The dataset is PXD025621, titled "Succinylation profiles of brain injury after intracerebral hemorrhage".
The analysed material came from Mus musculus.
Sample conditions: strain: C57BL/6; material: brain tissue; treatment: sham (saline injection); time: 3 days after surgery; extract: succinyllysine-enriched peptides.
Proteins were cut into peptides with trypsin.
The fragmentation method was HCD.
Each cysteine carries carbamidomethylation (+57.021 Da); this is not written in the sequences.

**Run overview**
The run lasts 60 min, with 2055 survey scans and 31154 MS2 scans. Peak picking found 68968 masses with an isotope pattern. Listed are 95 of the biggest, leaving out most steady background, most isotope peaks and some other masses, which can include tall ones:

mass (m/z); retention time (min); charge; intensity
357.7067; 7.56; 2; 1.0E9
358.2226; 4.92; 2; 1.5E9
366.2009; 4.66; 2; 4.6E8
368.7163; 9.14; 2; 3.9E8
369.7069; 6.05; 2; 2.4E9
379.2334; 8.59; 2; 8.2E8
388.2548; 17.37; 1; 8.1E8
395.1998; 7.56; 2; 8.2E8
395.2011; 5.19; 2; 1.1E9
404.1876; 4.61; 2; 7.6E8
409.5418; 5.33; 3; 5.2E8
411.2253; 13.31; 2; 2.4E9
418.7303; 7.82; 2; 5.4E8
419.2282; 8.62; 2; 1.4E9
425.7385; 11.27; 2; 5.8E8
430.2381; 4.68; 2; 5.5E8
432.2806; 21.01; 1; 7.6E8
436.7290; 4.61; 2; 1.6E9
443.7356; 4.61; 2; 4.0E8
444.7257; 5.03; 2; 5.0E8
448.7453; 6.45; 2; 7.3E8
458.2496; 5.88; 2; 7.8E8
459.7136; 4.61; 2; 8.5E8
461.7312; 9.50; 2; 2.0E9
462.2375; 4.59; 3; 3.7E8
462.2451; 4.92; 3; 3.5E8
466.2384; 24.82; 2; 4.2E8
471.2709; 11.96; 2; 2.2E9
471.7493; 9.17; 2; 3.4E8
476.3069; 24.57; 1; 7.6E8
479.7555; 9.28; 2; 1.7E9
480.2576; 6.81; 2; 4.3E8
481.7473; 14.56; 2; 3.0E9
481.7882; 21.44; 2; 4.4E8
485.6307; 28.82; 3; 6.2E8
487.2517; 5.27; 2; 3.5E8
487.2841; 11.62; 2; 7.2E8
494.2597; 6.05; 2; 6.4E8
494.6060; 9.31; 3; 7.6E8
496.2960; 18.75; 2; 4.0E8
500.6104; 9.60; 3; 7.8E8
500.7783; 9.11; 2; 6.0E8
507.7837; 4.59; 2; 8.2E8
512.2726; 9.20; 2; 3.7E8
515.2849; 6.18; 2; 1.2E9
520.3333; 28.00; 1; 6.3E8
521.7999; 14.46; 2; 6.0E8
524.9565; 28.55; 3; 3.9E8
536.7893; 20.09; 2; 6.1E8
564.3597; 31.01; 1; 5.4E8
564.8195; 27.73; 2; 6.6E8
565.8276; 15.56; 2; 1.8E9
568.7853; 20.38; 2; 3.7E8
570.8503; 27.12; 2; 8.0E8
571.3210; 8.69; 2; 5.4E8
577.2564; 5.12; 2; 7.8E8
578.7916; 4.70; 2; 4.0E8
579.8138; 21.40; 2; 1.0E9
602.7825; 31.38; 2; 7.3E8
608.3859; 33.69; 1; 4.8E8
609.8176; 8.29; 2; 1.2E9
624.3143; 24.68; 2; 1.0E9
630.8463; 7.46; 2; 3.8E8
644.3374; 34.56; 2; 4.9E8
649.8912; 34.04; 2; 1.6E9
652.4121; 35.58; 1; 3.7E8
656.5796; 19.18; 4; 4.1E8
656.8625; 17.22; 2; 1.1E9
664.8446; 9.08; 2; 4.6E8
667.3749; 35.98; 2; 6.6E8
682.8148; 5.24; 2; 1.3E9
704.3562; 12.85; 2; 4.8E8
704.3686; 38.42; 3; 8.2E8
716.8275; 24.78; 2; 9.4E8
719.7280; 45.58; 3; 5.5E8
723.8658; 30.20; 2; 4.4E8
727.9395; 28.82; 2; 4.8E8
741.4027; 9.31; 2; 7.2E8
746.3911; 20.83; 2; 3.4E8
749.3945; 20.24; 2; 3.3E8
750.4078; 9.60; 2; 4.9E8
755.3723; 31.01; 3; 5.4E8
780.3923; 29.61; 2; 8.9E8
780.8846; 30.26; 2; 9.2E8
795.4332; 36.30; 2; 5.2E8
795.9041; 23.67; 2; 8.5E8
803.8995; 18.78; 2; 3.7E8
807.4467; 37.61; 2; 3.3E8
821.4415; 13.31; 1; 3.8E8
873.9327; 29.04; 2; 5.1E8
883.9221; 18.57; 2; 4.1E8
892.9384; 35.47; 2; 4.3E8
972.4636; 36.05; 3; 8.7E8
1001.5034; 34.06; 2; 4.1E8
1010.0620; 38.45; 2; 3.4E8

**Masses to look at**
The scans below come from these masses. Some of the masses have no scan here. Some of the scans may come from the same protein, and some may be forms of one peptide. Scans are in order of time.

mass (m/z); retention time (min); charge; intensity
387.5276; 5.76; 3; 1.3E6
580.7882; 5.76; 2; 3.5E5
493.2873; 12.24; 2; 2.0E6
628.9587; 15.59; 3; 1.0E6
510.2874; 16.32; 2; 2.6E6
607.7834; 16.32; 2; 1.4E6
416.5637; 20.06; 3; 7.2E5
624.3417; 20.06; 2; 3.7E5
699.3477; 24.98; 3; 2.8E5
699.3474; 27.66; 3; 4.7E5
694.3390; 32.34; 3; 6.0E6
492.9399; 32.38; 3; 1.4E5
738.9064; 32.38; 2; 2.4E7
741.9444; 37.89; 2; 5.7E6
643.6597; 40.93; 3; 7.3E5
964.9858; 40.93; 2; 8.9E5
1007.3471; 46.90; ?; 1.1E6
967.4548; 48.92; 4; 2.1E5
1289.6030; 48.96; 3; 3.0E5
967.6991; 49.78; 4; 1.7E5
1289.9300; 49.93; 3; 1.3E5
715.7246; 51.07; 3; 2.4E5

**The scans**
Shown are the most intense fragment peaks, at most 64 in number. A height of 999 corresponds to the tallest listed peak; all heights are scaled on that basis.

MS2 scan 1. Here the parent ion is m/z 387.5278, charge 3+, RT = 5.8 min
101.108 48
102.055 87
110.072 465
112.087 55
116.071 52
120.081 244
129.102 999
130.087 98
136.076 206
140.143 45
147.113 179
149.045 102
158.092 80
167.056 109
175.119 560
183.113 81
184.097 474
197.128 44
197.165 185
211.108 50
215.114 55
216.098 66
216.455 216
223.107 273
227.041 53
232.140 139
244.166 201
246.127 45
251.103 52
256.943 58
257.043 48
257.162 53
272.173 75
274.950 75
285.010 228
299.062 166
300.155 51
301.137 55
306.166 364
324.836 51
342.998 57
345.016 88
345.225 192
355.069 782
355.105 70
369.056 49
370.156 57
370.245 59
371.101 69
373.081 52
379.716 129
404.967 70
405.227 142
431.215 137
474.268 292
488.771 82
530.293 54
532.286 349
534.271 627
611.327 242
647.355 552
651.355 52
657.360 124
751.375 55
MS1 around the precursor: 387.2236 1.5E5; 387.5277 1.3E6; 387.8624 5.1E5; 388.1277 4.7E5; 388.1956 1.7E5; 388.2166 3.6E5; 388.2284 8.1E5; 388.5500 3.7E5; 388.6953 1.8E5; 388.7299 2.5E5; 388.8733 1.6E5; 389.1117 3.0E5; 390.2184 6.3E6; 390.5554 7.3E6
Sequences that fit:
1) AK(succ)SYHEIGR (0.99)
Peaks accounted for: 175.119 y1, 232.140 y2, 345.225 y3, 474.268 y4, 611.327 y5, 306.166 y5^2+, 431.215 y7^2+, 300.155 b2, 158.092 y1-NH3, 215.114 y2-NH3, 102.055 imm E, 110.072 imm H, 112.087 imm R-NH3, 136.076 imm Y

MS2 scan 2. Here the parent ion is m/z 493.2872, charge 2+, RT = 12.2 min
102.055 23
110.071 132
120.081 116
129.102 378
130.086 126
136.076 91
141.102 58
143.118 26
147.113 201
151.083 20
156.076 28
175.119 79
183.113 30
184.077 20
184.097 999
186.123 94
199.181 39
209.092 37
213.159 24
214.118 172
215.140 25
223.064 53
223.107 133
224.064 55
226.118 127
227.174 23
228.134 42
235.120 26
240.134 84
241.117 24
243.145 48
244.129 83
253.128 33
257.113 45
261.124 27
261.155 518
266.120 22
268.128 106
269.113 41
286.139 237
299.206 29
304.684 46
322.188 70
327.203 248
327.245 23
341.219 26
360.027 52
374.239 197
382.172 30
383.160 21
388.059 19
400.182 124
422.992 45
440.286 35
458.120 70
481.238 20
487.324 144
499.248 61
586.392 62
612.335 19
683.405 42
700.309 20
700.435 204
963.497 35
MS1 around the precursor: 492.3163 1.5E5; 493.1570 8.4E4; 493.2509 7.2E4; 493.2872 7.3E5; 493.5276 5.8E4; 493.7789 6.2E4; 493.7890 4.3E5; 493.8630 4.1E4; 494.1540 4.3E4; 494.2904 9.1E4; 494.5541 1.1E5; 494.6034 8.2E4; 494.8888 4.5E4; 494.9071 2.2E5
Sequences that fit:
1) GK(succ)NVLINK (0.99)
Peaks accounted for: 147.113 y1, 261.155 y2, 374.239 y3, 487.324 y4, 586.392 y5, 700.435 y6, 286.139 b2, 400.182 b3, 499.248 b4, 612.335 b5, 129.102 y1-H2O, 130.086 y1-NH3, 243.145 y2-H2O, 244.129 y2-NH3, 683.405 y6-NH3, 268.128 b2-H2O, 269.113 b2-NH3, 382.172 b3-H2O, 383.160 b3-NH3, 481.238 b4-H2O, 327.203 NVL internal, 341.219 LIN internal, 440.286 NVLI internal

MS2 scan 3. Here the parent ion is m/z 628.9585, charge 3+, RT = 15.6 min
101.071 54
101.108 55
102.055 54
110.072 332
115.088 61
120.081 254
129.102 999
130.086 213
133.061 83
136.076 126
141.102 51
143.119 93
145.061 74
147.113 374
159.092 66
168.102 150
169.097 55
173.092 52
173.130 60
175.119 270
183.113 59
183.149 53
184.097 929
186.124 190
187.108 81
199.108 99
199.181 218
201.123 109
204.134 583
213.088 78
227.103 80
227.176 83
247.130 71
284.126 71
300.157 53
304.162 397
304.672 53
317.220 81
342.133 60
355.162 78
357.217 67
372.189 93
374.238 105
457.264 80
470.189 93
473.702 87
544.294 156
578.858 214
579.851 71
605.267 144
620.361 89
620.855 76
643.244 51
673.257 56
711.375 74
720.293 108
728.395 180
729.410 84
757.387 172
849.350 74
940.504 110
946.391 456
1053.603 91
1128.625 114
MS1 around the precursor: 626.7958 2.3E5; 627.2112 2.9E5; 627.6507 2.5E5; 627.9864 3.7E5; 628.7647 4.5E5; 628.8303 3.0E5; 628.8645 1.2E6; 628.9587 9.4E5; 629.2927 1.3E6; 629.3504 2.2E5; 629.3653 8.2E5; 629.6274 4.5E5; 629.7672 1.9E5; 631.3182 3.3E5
Sequences that fit:
1) IKDPDAAK(succ)PEDWDER (0.98)
Peaks accounted for: 175.119 y1, 304.162 y2, 605.267 y4, 720.293 y5, 849.350 y6, 946.391 y7, 473.702 y7^2+, 357.217 b3, 711.375 b7, 101.108 imm K, 102.055 imm E, 159.092 imm W

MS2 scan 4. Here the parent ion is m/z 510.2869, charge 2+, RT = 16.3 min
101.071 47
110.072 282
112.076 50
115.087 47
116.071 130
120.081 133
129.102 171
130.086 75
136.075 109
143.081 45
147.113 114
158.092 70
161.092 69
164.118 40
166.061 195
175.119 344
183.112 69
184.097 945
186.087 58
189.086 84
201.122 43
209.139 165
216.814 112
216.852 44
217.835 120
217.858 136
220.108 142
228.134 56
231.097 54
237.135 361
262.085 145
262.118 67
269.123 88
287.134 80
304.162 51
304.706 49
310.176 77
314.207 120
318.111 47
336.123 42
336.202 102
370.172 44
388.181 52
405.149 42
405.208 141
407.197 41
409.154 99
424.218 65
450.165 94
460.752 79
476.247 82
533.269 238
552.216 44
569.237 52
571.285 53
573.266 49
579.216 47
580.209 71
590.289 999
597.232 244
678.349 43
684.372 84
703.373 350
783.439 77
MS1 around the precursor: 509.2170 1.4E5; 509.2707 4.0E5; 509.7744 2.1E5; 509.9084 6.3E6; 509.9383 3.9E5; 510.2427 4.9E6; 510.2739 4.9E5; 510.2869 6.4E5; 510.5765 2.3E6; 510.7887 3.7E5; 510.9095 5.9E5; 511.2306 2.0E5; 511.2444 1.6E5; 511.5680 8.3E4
Sequences that fit:
1) VHVIFNYK (0.99)
Peaks accounted for: 147.113 y1, 310.176 y2, 424.218 y3, 571.285 y4, 684.372 y5, 783.439 y6, 460.752 y7^2+, 237.135 b2, 336.202 b3, 129.102 y1-H2O, 130.086 y1-NH3, 209.139 a2, 110.072 imm H, 120.081 imm F, 136.075 imm Y

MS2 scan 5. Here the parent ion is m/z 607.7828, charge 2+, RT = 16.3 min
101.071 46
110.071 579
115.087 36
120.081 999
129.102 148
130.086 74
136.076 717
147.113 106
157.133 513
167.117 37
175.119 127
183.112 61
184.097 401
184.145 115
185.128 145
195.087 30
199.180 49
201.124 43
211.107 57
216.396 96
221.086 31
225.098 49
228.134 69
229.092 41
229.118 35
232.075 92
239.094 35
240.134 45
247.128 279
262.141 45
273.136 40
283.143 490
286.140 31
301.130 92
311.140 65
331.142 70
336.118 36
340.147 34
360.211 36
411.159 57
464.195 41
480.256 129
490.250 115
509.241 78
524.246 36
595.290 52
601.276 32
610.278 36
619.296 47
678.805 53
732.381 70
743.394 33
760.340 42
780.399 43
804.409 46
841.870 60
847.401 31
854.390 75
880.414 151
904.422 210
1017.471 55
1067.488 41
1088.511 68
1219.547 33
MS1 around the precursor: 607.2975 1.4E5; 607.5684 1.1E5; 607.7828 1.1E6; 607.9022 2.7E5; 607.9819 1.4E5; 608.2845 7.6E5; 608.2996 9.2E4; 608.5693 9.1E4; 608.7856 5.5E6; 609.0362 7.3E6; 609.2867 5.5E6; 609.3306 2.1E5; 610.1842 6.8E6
Sequences that fit:
1) FYGDLEK(succ)DK (0.99)
Peaks accounted for: 147.113 y1, 262.141 y2, 490.250 y3, 619.296 y4, 732.381 y5, 847.401 y6, 904.422 y7, 1067.488 y8, 311.140 b2, 129.102 y1-H2O, 130.086 y1-NH3, 601.276 y4-H2O, 283.143 a2, 286.140 GDL internal, 336.118 YGD internal, 120.081 imm F, 136.076 imm Y

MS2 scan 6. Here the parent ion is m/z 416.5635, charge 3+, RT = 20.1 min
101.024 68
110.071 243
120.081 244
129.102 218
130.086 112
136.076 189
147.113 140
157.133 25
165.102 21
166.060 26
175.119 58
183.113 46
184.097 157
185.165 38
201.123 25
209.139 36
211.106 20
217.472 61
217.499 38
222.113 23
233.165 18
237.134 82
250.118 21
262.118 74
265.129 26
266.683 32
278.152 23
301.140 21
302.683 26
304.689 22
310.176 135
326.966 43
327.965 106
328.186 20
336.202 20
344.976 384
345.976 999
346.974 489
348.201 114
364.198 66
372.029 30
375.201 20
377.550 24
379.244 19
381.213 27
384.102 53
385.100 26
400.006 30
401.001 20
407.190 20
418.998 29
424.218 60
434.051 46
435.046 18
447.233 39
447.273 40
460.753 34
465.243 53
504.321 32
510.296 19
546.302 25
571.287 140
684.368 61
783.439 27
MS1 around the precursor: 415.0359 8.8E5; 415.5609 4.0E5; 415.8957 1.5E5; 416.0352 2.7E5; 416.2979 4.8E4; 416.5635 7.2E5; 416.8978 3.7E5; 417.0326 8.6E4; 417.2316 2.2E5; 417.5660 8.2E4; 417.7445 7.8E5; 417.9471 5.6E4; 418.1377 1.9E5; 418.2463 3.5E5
Relative to scan 4, the neutral mass is about 228.11 Da heavier. The peaks in common include that scan's y1, y2, y3, y4, y5, y6 and y7^2+. Moved by the same mass: that scan's b2 to 465.243 (b3 here).
Sequences that fit:
1) K(succ)VHVIFNYK (0.99)
Peaks accounted for: 147.113 y1, 310.176 y2, 424.218 y3, 571.287 y4, 684.368 y5, 783.439 y6, 460.753 y7^2+, 328.186 b2, 465.243 b3, 129.102 y1-H2O, 130.086 y1-NH3, 407.190 y3-NH3, 447.233 b3-H2O, 546.302 b4-H2O, 201.123 a1, 336.202 VHV internal, 375.201 IFN internal, 110.071 imm H, 120.081 imm F, 136.076 imm Y

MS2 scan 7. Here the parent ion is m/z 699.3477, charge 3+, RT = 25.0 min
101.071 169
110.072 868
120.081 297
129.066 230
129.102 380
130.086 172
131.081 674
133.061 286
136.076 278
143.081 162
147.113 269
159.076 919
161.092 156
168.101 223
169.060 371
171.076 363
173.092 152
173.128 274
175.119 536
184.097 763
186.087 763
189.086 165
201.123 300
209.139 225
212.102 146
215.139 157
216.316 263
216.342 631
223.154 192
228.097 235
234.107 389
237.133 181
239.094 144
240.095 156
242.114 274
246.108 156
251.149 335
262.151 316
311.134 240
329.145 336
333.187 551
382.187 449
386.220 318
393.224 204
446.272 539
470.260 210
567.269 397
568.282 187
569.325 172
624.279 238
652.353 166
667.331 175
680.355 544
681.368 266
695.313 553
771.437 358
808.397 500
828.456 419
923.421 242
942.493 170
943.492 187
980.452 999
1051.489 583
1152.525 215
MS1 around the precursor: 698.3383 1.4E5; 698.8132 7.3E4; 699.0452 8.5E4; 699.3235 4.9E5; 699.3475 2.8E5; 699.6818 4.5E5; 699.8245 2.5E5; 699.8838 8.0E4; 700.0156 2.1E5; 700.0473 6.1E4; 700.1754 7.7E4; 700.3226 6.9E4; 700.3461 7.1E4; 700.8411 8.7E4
Sequences that fit:
1) GQMLHIPTM(ox)ENGPK(succ)LASR (0.99)
Peaks accounted for: 175.119 y1, 262.151 y2, 333.187 y3, 446.272 y4, 771.437 y6, 386.220 y6^2+, 828.456 y7, 942.493 y8, 186.087 b2, 567.269 b5, 680.355 b6, 169.060 b2-NH3, 382.187 MLH internal, 101.071 imm Q, 110.072 imm H, 943.492 y8 M+1

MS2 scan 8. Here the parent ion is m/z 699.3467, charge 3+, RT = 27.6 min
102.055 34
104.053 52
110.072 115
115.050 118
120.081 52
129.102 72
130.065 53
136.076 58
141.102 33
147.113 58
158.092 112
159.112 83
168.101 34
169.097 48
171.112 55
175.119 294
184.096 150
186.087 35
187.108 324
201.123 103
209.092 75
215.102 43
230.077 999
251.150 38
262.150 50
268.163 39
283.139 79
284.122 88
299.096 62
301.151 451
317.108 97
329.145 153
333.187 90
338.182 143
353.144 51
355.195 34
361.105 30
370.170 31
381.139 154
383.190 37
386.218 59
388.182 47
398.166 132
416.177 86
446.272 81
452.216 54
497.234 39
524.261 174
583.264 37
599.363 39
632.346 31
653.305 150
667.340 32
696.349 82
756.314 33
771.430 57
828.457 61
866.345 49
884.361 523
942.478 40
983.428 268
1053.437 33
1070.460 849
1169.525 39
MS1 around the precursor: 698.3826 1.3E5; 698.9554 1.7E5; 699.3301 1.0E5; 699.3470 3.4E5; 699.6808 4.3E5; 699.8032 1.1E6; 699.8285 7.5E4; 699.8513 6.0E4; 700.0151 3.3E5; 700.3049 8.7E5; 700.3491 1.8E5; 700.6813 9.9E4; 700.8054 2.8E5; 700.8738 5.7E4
Same precursor as scan 7, but 3 min later. A modification may sit on another residue here, which would move the fragments between the two sites. Recurring here: that scan's b2, y1, y2, y3, y4, y6, y6^2+ and y7.
Sequences that fit:
1) GQM(ox)LHIPTMENGPK(succ)LASR (0.90)
Peaks accounted for: 175.119 y1, 262.150 y2, 333.187 y3, 446.272 y4, 771.430 y6, 386.218 y6^2+, 828.457 y7, 186.087 b2, 583.264 b5, 696.349 b6, 632.346 b6-CH4SO, 158.092 a2, 102.055 imm E, 104.053 imm M, 110.072 imm H

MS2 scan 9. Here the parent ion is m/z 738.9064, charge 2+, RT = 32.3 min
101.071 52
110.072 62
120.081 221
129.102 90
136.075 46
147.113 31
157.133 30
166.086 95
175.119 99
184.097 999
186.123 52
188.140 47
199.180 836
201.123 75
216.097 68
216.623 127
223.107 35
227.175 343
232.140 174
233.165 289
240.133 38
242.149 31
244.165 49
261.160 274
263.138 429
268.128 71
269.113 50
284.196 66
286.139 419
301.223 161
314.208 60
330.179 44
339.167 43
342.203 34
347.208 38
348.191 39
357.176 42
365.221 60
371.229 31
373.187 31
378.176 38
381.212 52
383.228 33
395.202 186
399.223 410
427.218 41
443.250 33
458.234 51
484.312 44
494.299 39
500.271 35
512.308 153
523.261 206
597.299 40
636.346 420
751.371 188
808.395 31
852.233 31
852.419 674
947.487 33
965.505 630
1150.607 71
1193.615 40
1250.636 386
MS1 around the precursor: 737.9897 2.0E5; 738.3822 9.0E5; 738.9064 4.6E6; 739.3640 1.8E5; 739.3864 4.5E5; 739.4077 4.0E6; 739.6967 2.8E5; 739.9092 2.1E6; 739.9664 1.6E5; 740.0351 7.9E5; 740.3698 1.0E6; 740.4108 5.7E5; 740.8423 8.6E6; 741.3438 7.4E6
Sequences that fit:
1) ILGK(succ)LTDIQYGR (0.99)
Peaks accounted for: 175.119 y1, 232.140 y2, 395.202 y3, 523.261 y4, 636.346 y5, 751.371 y6, 852.419 y7, 965.505 y8, 1193.615 y9, 1250.636 y10, 227.175 b2, 284.196 b3, 512.308 b4, 378.176 y3-NH3, 947.487 y8-H2O, 494.299 b4-H2O, 199.180 a2, 484.312 a4, 242.149 IQ internal, 286.139 GK(succ) internal, 314.208 K(succ)L-CO internal, 342.203 K(succ)L internal, 357.176 DIQ internal, 399.223 LGK(succ) internal, 443.250 K(succ)LT internal, 500.271 GK(succ)LT internal, 101.071 imm Q, 136.075 imm Y

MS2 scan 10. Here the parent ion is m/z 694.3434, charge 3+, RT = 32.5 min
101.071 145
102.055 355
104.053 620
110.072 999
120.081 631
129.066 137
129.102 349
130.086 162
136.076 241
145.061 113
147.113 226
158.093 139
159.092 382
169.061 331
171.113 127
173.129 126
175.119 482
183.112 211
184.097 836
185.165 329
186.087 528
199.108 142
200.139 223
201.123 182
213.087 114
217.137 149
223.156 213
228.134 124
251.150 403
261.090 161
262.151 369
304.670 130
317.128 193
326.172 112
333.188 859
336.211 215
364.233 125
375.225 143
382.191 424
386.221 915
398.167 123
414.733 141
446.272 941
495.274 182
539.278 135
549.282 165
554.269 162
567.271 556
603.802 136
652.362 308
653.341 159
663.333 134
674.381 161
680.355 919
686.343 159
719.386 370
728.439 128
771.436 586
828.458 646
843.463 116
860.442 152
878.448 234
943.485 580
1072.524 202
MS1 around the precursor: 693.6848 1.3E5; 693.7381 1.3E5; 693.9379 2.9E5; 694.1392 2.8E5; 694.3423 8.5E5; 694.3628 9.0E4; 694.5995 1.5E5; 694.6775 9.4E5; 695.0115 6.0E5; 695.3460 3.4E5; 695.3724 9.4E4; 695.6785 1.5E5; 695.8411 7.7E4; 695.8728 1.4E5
Relative to scan 8, the neutral mass is about 15.01 Da lighter. Shared peaks include that scan's b2, y1, y2, y3, y4, y6, y6^2+ and y7.
Sequences that fit:
1) GQMLHIPTMEN(deam)GPK(succ)LASR (0.90)
Peaks accounted for: 175.119 y1, 262.151 y2, 333.188 y3, 446.272 y4, 674.381 y5, 771.436 y6, 386.221 y6^2+, 828.458 y7, 414.733 y7^2+, 943.485 y8, 1072.524 y9, 186.087 b2, 317.128 b3, 567.271 b5, 680.355 b6, 878.448 b8, 169.061 b2-NH3, 663.333 b6-NH3, 860.442 b8-H2O, 158.093 a2, 539.278 a5, 652.362 a6, 171.113 PT-CO internal, 199.108 PT internal, 223.156 LH-CO internal, 251.150 LH internal, 261.090 ME internal, 326.172 PK(succ) internal, 364.233 LHI internal, 382.191 MLH internal, 495.274 MLHI internal, 101.071 imm Q, 102.055 imm E, 104.053 imm M, 110.072 imm H

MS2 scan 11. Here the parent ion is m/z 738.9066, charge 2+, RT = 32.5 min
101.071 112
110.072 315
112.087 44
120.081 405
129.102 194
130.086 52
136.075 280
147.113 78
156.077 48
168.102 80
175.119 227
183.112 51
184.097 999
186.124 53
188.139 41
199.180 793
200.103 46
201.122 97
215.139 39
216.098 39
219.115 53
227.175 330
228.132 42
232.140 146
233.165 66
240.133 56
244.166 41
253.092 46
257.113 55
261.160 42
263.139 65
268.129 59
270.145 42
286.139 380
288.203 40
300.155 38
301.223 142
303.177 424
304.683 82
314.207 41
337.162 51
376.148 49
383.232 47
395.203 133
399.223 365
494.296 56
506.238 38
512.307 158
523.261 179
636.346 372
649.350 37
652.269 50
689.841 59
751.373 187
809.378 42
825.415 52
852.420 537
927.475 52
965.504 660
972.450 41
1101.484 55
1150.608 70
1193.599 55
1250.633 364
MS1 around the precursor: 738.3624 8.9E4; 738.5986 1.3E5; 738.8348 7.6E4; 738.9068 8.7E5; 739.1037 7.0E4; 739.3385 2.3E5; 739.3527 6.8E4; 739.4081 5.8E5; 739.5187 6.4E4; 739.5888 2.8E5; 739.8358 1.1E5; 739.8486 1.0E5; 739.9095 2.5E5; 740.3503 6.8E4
Same precursor as scan 9 and at about the same time. Recurring here: scan 9's y2, y3, y4, y5, y6, y7, y8 and y10.
Sequences that fit:
1) ILGK(succ)LTDIQYGR (0.99)
Peaks accounted for: 175.119 y1, 232.140 y2, 395.203 y3, 523.261 y4, 636.346 y5, 751.373 y6, 852.420 y7, 965.504 y8, 1250.633 y10, 227.175 b2, 512.307 b4, 506.238 y4-NH3, 494.296 b4-H2O, 199.180 a2, 215.139 LT internal, 286.139 GK(succ) internal, 399.223 LGK(succ) internal, 101.071 imm Q, 112.087 imm R-NH3, 136.075 imm Y

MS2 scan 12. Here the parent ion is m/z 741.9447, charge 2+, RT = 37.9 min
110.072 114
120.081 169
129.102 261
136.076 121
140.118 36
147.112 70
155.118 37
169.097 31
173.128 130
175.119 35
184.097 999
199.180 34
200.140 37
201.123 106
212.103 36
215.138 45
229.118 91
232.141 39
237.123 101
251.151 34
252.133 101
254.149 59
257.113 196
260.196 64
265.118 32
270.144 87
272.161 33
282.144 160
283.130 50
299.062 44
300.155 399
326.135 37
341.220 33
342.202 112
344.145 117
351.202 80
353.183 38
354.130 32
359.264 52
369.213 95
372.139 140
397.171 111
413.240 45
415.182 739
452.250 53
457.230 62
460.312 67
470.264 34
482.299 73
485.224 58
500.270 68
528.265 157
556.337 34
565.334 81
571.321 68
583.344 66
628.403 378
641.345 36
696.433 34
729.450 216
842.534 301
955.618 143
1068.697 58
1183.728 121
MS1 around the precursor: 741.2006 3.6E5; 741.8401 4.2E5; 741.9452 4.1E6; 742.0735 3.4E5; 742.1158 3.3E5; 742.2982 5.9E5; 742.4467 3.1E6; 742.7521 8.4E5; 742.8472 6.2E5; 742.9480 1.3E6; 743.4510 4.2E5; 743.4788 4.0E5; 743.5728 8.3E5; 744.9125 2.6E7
Sequences that fit:
1) AK(succ)DLIITPATVLK (0.99)
Peaks accounted for: 147.112 y1, 260.196 y2, 359.264 y3, 460.312 y4, 628.403 y6, 729.450 y7, 842.534 y8, 955.618 y9, 1068.697 y10, 1183.728 y11, 300.155 b2, 415.182 b3, 528.265 b4, 641.345 b5, 129.102 y1-H2O, 282.144 b2-H2O, 283.130 b2-NH3, 397.171 b3-H2O, 272.161 a2, 500.270 a4, 169.097 PA internal, 173.128 TV-CO internal, 201.123 TV internal, 215.138 IT internal, 229.118 DL internal, 252.133 TPA-H2O internal, 270.144 TPA internal, 342.202 DLI internal, 344.145 K(succ)D internal, 369.213 PATV internal, 457.230 K(succ)DL internal, 482.299 PATVL internal

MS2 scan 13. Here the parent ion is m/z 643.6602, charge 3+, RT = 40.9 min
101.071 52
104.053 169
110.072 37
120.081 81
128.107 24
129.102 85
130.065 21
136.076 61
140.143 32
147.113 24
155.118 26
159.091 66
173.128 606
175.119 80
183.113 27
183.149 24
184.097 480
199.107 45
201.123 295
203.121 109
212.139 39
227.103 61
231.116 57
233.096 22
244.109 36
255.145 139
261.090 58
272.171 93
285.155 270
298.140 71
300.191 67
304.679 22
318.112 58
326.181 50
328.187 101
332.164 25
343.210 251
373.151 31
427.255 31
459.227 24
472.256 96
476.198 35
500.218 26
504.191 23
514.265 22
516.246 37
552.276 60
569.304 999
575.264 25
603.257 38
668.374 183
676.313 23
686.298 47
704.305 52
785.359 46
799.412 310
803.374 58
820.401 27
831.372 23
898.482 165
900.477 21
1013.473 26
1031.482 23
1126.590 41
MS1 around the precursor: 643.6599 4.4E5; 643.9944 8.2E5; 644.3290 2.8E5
Sequences that fit:
1) TVMEGWVK(succ)VMVPEAPR (0.99)
Peaks accounted for: 175.119 y1, 272.171 y2, 343.210 y3, 472.256 y4, 569.304 y5, 285.155 y5^2+, 668.374 y6, 799.412 y7, 898.482 y8, 1126.590 y9, 201.123 b2, 332.164 b3, 704.305 b6, 803.374 b7, 1031.482 b8, 516.246 b8^2+, 255.145 y2-NH3, 326.181 y3-NH3, 552.276 y5-NH3, 183.113 b2-H2O, 500.218 b5-H2O, 686.298 b6-H2O, 785.359 b7-H2O, 1013.473 b8-H2O, 820.401 b14-H2O^2+, 173.128 a2, 676.313 a6, 199.107 PE-CO internal, 203.121 VM-CO internal, 227.103 PE internal, 231.116 VM internal, 233.096 ME-CO internal, 244.109 GW internal, 261.090 ME internal, 298.140 PEA internal, 300.191 VK(succ)-CO internal, 318.112 MEG internal, 328.187 VK(succ) internal, 373.151 EGW internal, 427.255 VK(succ)V internal, 459.227 K(succ)VM internal, 504.191 MEGW internal, 514.265 WVK(succ) internal, 104.053 imm M, 159.091 imm W

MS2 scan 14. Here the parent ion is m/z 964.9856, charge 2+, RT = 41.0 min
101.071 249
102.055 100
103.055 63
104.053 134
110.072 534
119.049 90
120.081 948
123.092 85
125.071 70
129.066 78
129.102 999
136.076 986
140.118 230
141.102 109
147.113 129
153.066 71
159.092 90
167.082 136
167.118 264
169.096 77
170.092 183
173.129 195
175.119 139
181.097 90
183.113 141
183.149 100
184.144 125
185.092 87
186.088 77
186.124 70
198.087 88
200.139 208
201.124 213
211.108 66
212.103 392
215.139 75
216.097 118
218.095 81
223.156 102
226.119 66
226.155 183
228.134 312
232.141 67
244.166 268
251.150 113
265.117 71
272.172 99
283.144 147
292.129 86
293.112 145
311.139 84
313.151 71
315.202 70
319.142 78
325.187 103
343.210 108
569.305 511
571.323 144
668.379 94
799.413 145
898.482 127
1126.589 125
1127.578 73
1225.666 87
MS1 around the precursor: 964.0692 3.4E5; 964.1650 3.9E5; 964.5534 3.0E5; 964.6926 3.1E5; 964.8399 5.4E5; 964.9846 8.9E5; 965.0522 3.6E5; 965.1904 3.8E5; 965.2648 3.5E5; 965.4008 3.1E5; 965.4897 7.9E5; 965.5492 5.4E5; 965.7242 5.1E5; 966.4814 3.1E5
The same neutral mass as scan 13, in a different charge state and at about the same time. The peaks in common include scan 13's y1, y2, y3, y5, y6, y7, y8 and y9.
Sequences that fit:
1) TVMEGWVK(succ)VMVPEAPR (0.99)
Peaks accounted for: 175.119 y1, 272.172 y2, 343.210 y3, 569.305 y5, 668.379 y6, 799.413 y7, 898.482 y8, 1126.589 y9, 1225.666 y10, 201.124 b2, 183.113 b2-H2O, 173.129 a2, 102.055 imm E, 104.053 imm M, 159.092 imm W

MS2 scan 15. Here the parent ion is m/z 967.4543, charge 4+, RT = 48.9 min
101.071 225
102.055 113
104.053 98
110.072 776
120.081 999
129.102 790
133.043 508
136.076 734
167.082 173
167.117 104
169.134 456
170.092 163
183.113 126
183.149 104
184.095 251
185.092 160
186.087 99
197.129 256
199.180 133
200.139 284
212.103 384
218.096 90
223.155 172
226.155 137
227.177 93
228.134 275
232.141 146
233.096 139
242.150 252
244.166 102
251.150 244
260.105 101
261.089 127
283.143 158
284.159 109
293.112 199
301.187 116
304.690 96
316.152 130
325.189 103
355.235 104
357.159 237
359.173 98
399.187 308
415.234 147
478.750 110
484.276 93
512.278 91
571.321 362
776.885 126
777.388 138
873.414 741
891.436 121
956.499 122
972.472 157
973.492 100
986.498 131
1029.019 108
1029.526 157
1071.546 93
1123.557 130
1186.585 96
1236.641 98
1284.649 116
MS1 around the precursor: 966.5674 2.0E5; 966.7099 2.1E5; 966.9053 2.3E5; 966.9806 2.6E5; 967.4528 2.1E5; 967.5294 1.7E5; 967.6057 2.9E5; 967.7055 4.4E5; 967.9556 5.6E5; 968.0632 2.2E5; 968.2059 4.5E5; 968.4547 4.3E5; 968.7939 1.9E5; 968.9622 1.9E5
Sequences that fit:
1) EMFGSGTACVVCPVSDILYK(succ)GQMLHIPTMENGPK (0.90)
Peaks accounted for: 244.166 y2, 301.187 y3, 415.234 y4, 873.414 y8, 986.498 y9, 1123.557 y10, 1236.641 y11, 776.885 y14^2+, 972.472 y16^2+, 1029.019 y17^2+, 1186.585 y20^2+, 1284.649 y22^2+, 261.089 b2, 129.102 y1-H2O, 226.155 y2-H2O, 284.159 y3-NH3, 102.055 a1, 233.096 a2, 316.152 SDI internal, 357.159 VCP internal, 359.173 CVV internal, 399.187 PVSD internal, 101.071 imm Q, 104.053 imm M, 110.072 imm H, 120.081 imm F, 133.043 imm C(cam), 136.076 imm Y, 777.388 y14^2+ M+1, 1029.526 y17^2+ M+1

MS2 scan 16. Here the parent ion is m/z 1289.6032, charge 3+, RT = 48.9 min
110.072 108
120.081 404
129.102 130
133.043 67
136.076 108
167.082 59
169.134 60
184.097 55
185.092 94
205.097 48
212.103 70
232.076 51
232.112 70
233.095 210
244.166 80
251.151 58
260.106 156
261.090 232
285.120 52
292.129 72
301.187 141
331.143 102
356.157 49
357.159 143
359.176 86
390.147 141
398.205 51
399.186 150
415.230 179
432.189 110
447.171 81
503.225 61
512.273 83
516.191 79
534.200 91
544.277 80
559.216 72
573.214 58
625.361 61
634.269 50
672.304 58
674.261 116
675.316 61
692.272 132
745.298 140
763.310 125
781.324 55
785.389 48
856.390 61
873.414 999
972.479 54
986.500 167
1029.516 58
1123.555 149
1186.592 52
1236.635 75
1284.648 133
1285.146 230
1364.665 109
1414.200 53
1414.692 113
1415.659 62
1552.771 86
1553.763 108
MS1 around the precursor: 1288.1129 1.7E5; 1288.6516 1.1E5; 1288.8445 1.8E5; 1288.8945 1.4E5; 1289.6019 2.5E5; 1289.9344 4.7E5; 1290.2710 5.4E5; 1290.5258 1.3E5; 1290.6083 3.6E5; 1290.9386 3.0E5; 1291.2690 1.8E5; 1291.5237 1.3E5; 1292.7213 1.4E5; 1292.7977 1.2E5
Same neutral mass as scan 15, in a different charge state and at about the same time. Shared peaks include that scan's y4, y8, y9, y10, y11, y16^2+, y20^2+ and y22^2+.
Sequences that fit:
1) EMFGSGTACVVCPVSDILYK(succ)GQMLHIPTMENGPK (0.99)
Peaks accounted for: 244.166 y2, 301.187 y3, 415.230 y4, 544.277 y5, 675.316 y6, 873.414 y8, 986.500 y9, 1123.555 y10, 1236.635 y11, 1552.771 y14, 972.479 y16^2+, 1186.592 y20^2+, 1284.648 y22^2+, 1364.665 y23^2+, 1414.200 y24^2+, 261.090 b2, 781.324 b8, 129.102 y1-H2O, 398.205 y4-NH3, 856.390 y8-NH3, 390.147 b3-H2O, 447.171 b4-H2O, 534.200 b5-H2O, 692.272 b7-H2O, 763.310 b8-H2O, 233.095 a2, 205.097 FG internal, 232.076 AC internal, 232.112 CV-CO internal, 251.151 LH internal, 260.106 CV internal, 292.129 FGS internal, 331.143 ACV internal, 357.159 VCP internal, 359.176 CVV internal, 399.186 PVSD internal, 432.189 TACV internal, 512.273 PVSDI internal, 625.361 PVSDIL internal, 110.072 imm H, 120.081 imm F, 133.043 imm C(cam), 136.076 imm Y, 1285.146 y22^2+ M+1, 1414.692 y24^2+ M+1, 1553.763 y14 M+1

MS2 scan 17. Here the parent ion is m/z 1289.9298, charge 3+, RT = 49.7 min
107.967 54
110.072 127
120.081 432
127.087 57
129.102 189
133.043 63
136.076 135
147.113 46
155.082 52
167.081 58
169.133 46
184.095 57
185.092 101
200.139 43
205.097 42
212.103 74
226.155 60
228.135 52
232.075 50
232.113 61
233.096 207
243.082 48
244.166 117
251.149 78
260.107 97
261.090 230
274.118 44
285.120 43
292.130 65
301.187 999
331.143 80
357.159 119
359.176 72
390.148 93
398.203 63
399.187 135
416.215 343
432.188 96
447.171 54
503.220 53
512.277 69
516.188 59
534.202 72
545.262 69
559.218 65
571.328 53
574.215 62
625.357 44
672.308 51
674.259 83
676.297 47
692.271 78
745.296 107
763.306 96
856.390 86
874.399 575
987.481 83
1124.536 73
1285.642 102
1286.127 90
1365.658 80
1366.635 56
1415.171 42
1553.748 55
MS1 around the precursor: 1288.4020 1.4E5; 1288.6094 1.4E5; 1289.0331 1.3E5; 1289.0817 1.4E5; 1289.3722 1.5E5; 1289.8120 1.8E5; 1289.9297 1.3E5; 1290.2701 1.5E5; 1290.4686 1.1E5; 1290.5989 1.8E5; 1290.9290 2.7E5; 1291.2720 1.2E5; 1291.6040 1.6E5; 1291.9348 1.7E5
Sequences that fit:
1) EMFGSGTACVVCPVSDILYK(succ)GQMLHIPTMEN(deam)GPK (0.40)
Peaks accounted for: 147.113 y1, 244.166 y2, 301.187 y3, 416.215 y4, 545.262 y5, 676.297 y6, 874.399 y8, 987.481 y9, 1124.536 y10, 1553.748 y14, 261.090 b2, 129.102 y1-H2O, 226.155 y2-H2O, 398.203 y4-H2O, 399.187 y4-NH3, 856.390 y8-H2O, 243.082 b2-H2O, 390.148 b3-H2O, 447.171 b4-H2O, 534.202 b5-H2O, 692.271 b7-H2O, 763.306 b8-H2O, 233.096 a2, 127.087 GP-CO internal, 155.082 GP internal, 205.097 FG internal, 232.075 AC internal, 232.113 CV-CO internal, 251.149 LH internal, 260.107 CV internal, 274.118 FGS-H2O internal, 292.130 FGS internal, 331.143 ACV internal, 357.159 VCP internal, 359.176 CVV internal, 432.188 TACV internal, 574.215 PTMEN(deam) internal, 625.357 PVSDIL internal, 110.072 imm H, 120.081 imm F, 133.043 imm C(cam), 136.076 imm Y

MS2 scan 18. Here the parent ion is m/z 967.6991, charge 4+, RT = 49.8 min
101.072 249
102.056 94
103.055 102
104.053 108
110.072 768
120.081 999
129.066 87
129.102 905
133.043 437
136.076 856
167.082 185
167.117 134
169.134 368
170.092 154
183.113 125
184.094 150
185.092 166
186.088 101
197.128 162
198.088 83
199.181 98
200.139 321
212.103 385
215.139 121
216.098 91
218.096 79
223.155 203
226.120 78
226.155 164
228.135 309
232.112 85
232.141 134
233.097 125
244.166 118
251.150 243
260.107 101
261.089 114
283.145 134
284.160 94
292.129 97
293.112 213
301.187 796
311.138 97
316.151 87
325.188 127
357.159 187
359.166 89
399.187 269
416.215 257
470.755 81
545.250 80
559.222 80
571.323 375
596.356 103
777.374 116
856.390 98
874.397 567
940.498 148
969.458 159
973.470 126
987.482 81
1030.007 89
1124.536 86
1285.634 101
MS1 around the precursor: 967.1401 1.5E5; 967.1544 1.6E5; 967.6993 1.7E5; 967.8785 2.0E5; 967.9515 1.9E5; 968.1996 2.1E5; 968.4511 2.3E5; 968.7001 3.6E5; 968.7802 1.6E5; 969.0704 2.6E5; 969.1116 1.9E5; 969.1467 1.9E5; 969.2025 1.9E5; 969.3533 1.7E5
Sequences that fit: not identified

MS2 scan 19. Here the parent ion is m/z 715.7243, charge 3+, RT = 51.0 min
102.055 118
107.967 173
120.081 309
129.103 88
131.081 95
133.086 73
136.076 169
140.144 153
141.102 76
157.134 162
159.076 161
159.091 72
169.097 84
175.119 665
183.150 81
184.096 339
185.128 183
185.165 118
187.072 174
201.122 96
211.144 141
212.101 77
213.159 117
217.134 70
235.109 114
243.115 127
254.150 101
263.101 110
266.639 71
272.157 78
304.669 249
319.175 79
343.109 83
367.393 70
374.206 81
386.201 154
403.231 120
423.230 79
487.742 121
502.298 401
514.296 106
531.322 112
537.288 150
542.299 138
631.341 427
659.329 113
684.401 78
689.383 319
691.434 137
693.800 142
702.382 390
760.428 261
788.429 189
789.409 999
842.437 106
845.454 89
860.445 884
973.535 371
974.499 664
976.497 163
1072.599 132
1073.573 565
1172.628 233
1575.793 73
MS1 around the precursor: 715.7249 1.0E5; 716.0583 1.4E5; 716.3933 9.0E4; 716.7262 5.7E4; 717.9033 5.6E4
Sequences that fit:
1) FPAPLYVGEVVLASAEVK(succ)R (0.99)
Peaks accounted for: 175.119 y1, 403.231 y2, 502.298 y3, 631.341 y4, 702.382 y5, 789.409 y6, 860.445 y7, 973.535 y8, 1072.599 y9, 788.429 b7, 845.454 b8, 974.499 b9, 1073.573 b10, 1172.628 b11, 386.201 y2-NH3, 842.437 y7-H2O, 217.134 a2, 131.081 AS-CO internal, 141.102 PA-CO internal, 157.134 LA-CO internal, 159.076 AS internal, 169.097 PA internal, 183.150 PL-CO internal, 185.128 LA internal, 185.165 VL-CO internal, 187.072 GE internal, 211.144 PL internal, 213.159 VL internal, 374.206 PLY internal, 542.299 PAPLY internal, 102.055 imm E, 120.081 imm F, 136.076 imm Y

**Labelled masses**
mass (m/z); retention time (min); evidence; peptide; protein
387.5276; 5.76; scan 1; AK(succ)SYHEIGR; Slc4a4
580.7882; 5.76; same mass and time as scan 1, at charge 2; AK(succ)SYHEIGR; Slc4a4
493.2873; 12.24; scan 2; GK(succ)NVLINK; Calr
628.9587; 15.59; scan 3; IKDPDAAK(succ)PEDWDER; Calr
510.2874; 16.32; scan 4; VHVIFNYK; Calr
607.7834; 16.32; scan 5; FYGDLEK(succ)DK; Calr
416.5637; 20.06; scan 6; K(succ)VHVIFNYK; Calr
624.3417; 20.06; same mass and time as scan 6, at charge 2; K(succ)VHVIFNYK; Calr
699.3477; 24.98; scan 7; GQMLHIPTM(ox)ENGPK(succ)LASR; Bcat1
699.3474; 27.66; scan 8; GQM(ox)LHIPTMENGPK(succ)LASR; Bcat1
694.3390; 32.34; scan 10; GQMLHIPTMEN(deam)GPK(succ)LASR; Bcat1
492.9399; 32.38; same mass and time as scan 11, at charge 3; ILGK(succ)LTDIQYGR; Bcat1
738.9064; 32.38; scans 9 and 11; ILGK(succ)LTDIQYGR; Bcat1
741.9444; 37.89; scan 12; AK(succ)DLIITPATVLK; Bcat1
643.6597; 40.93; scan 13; TVMEGWVK(succ)VMVPEAPR; Rpp14
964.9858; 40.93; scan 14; TVMEGWVK(succ)VMVPEAPR; Rpp14
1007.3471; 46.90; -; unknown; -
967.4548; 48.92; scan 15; EMFGSGTACVVCPVSDILYK(succ)GQMLHIPTMENGPK; Bcat1
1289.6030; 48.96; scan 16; EMFGSGTACVVCPVSDILYK(succ)GQMLHIPTMENGPK; Bcat1
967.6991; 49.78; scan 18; unknown; -
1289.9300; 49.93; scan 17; EMFGSGTACVVCPVSDILYK(succ)GQMLHIPTMEN(deam)GPK (only a guess); Bcat1, if the peptide is right
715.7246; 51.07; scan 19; FPAPLYVGEVVLASAEVK(succ)R; Rpp14

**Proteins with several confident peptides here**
- Scans 2, 3, 4, 5 and 6: 5 peptides of Calreticulin (Calr, P14211). These scans cover residues 56-64, 143-159 and 208-222 of its 416 residues.
- Scans 7, 8, 9, 10, 11, 12, 15 and 16: 4 peptides of Branched-chain-amino-acid aminotransferase, cytosolic (Bcat1, P24288). These scans cover residues 27-39 and 327-376 of its 386 residues. Scan 17 may belong here too.
- Scans 13, 14 and 19: 2 peptides of Hydroxyacyl-thioester dehydratase type 2 (Rpp14, J3QMX0). These scans cover residues 104-122 and 142-157 of its 158 residues.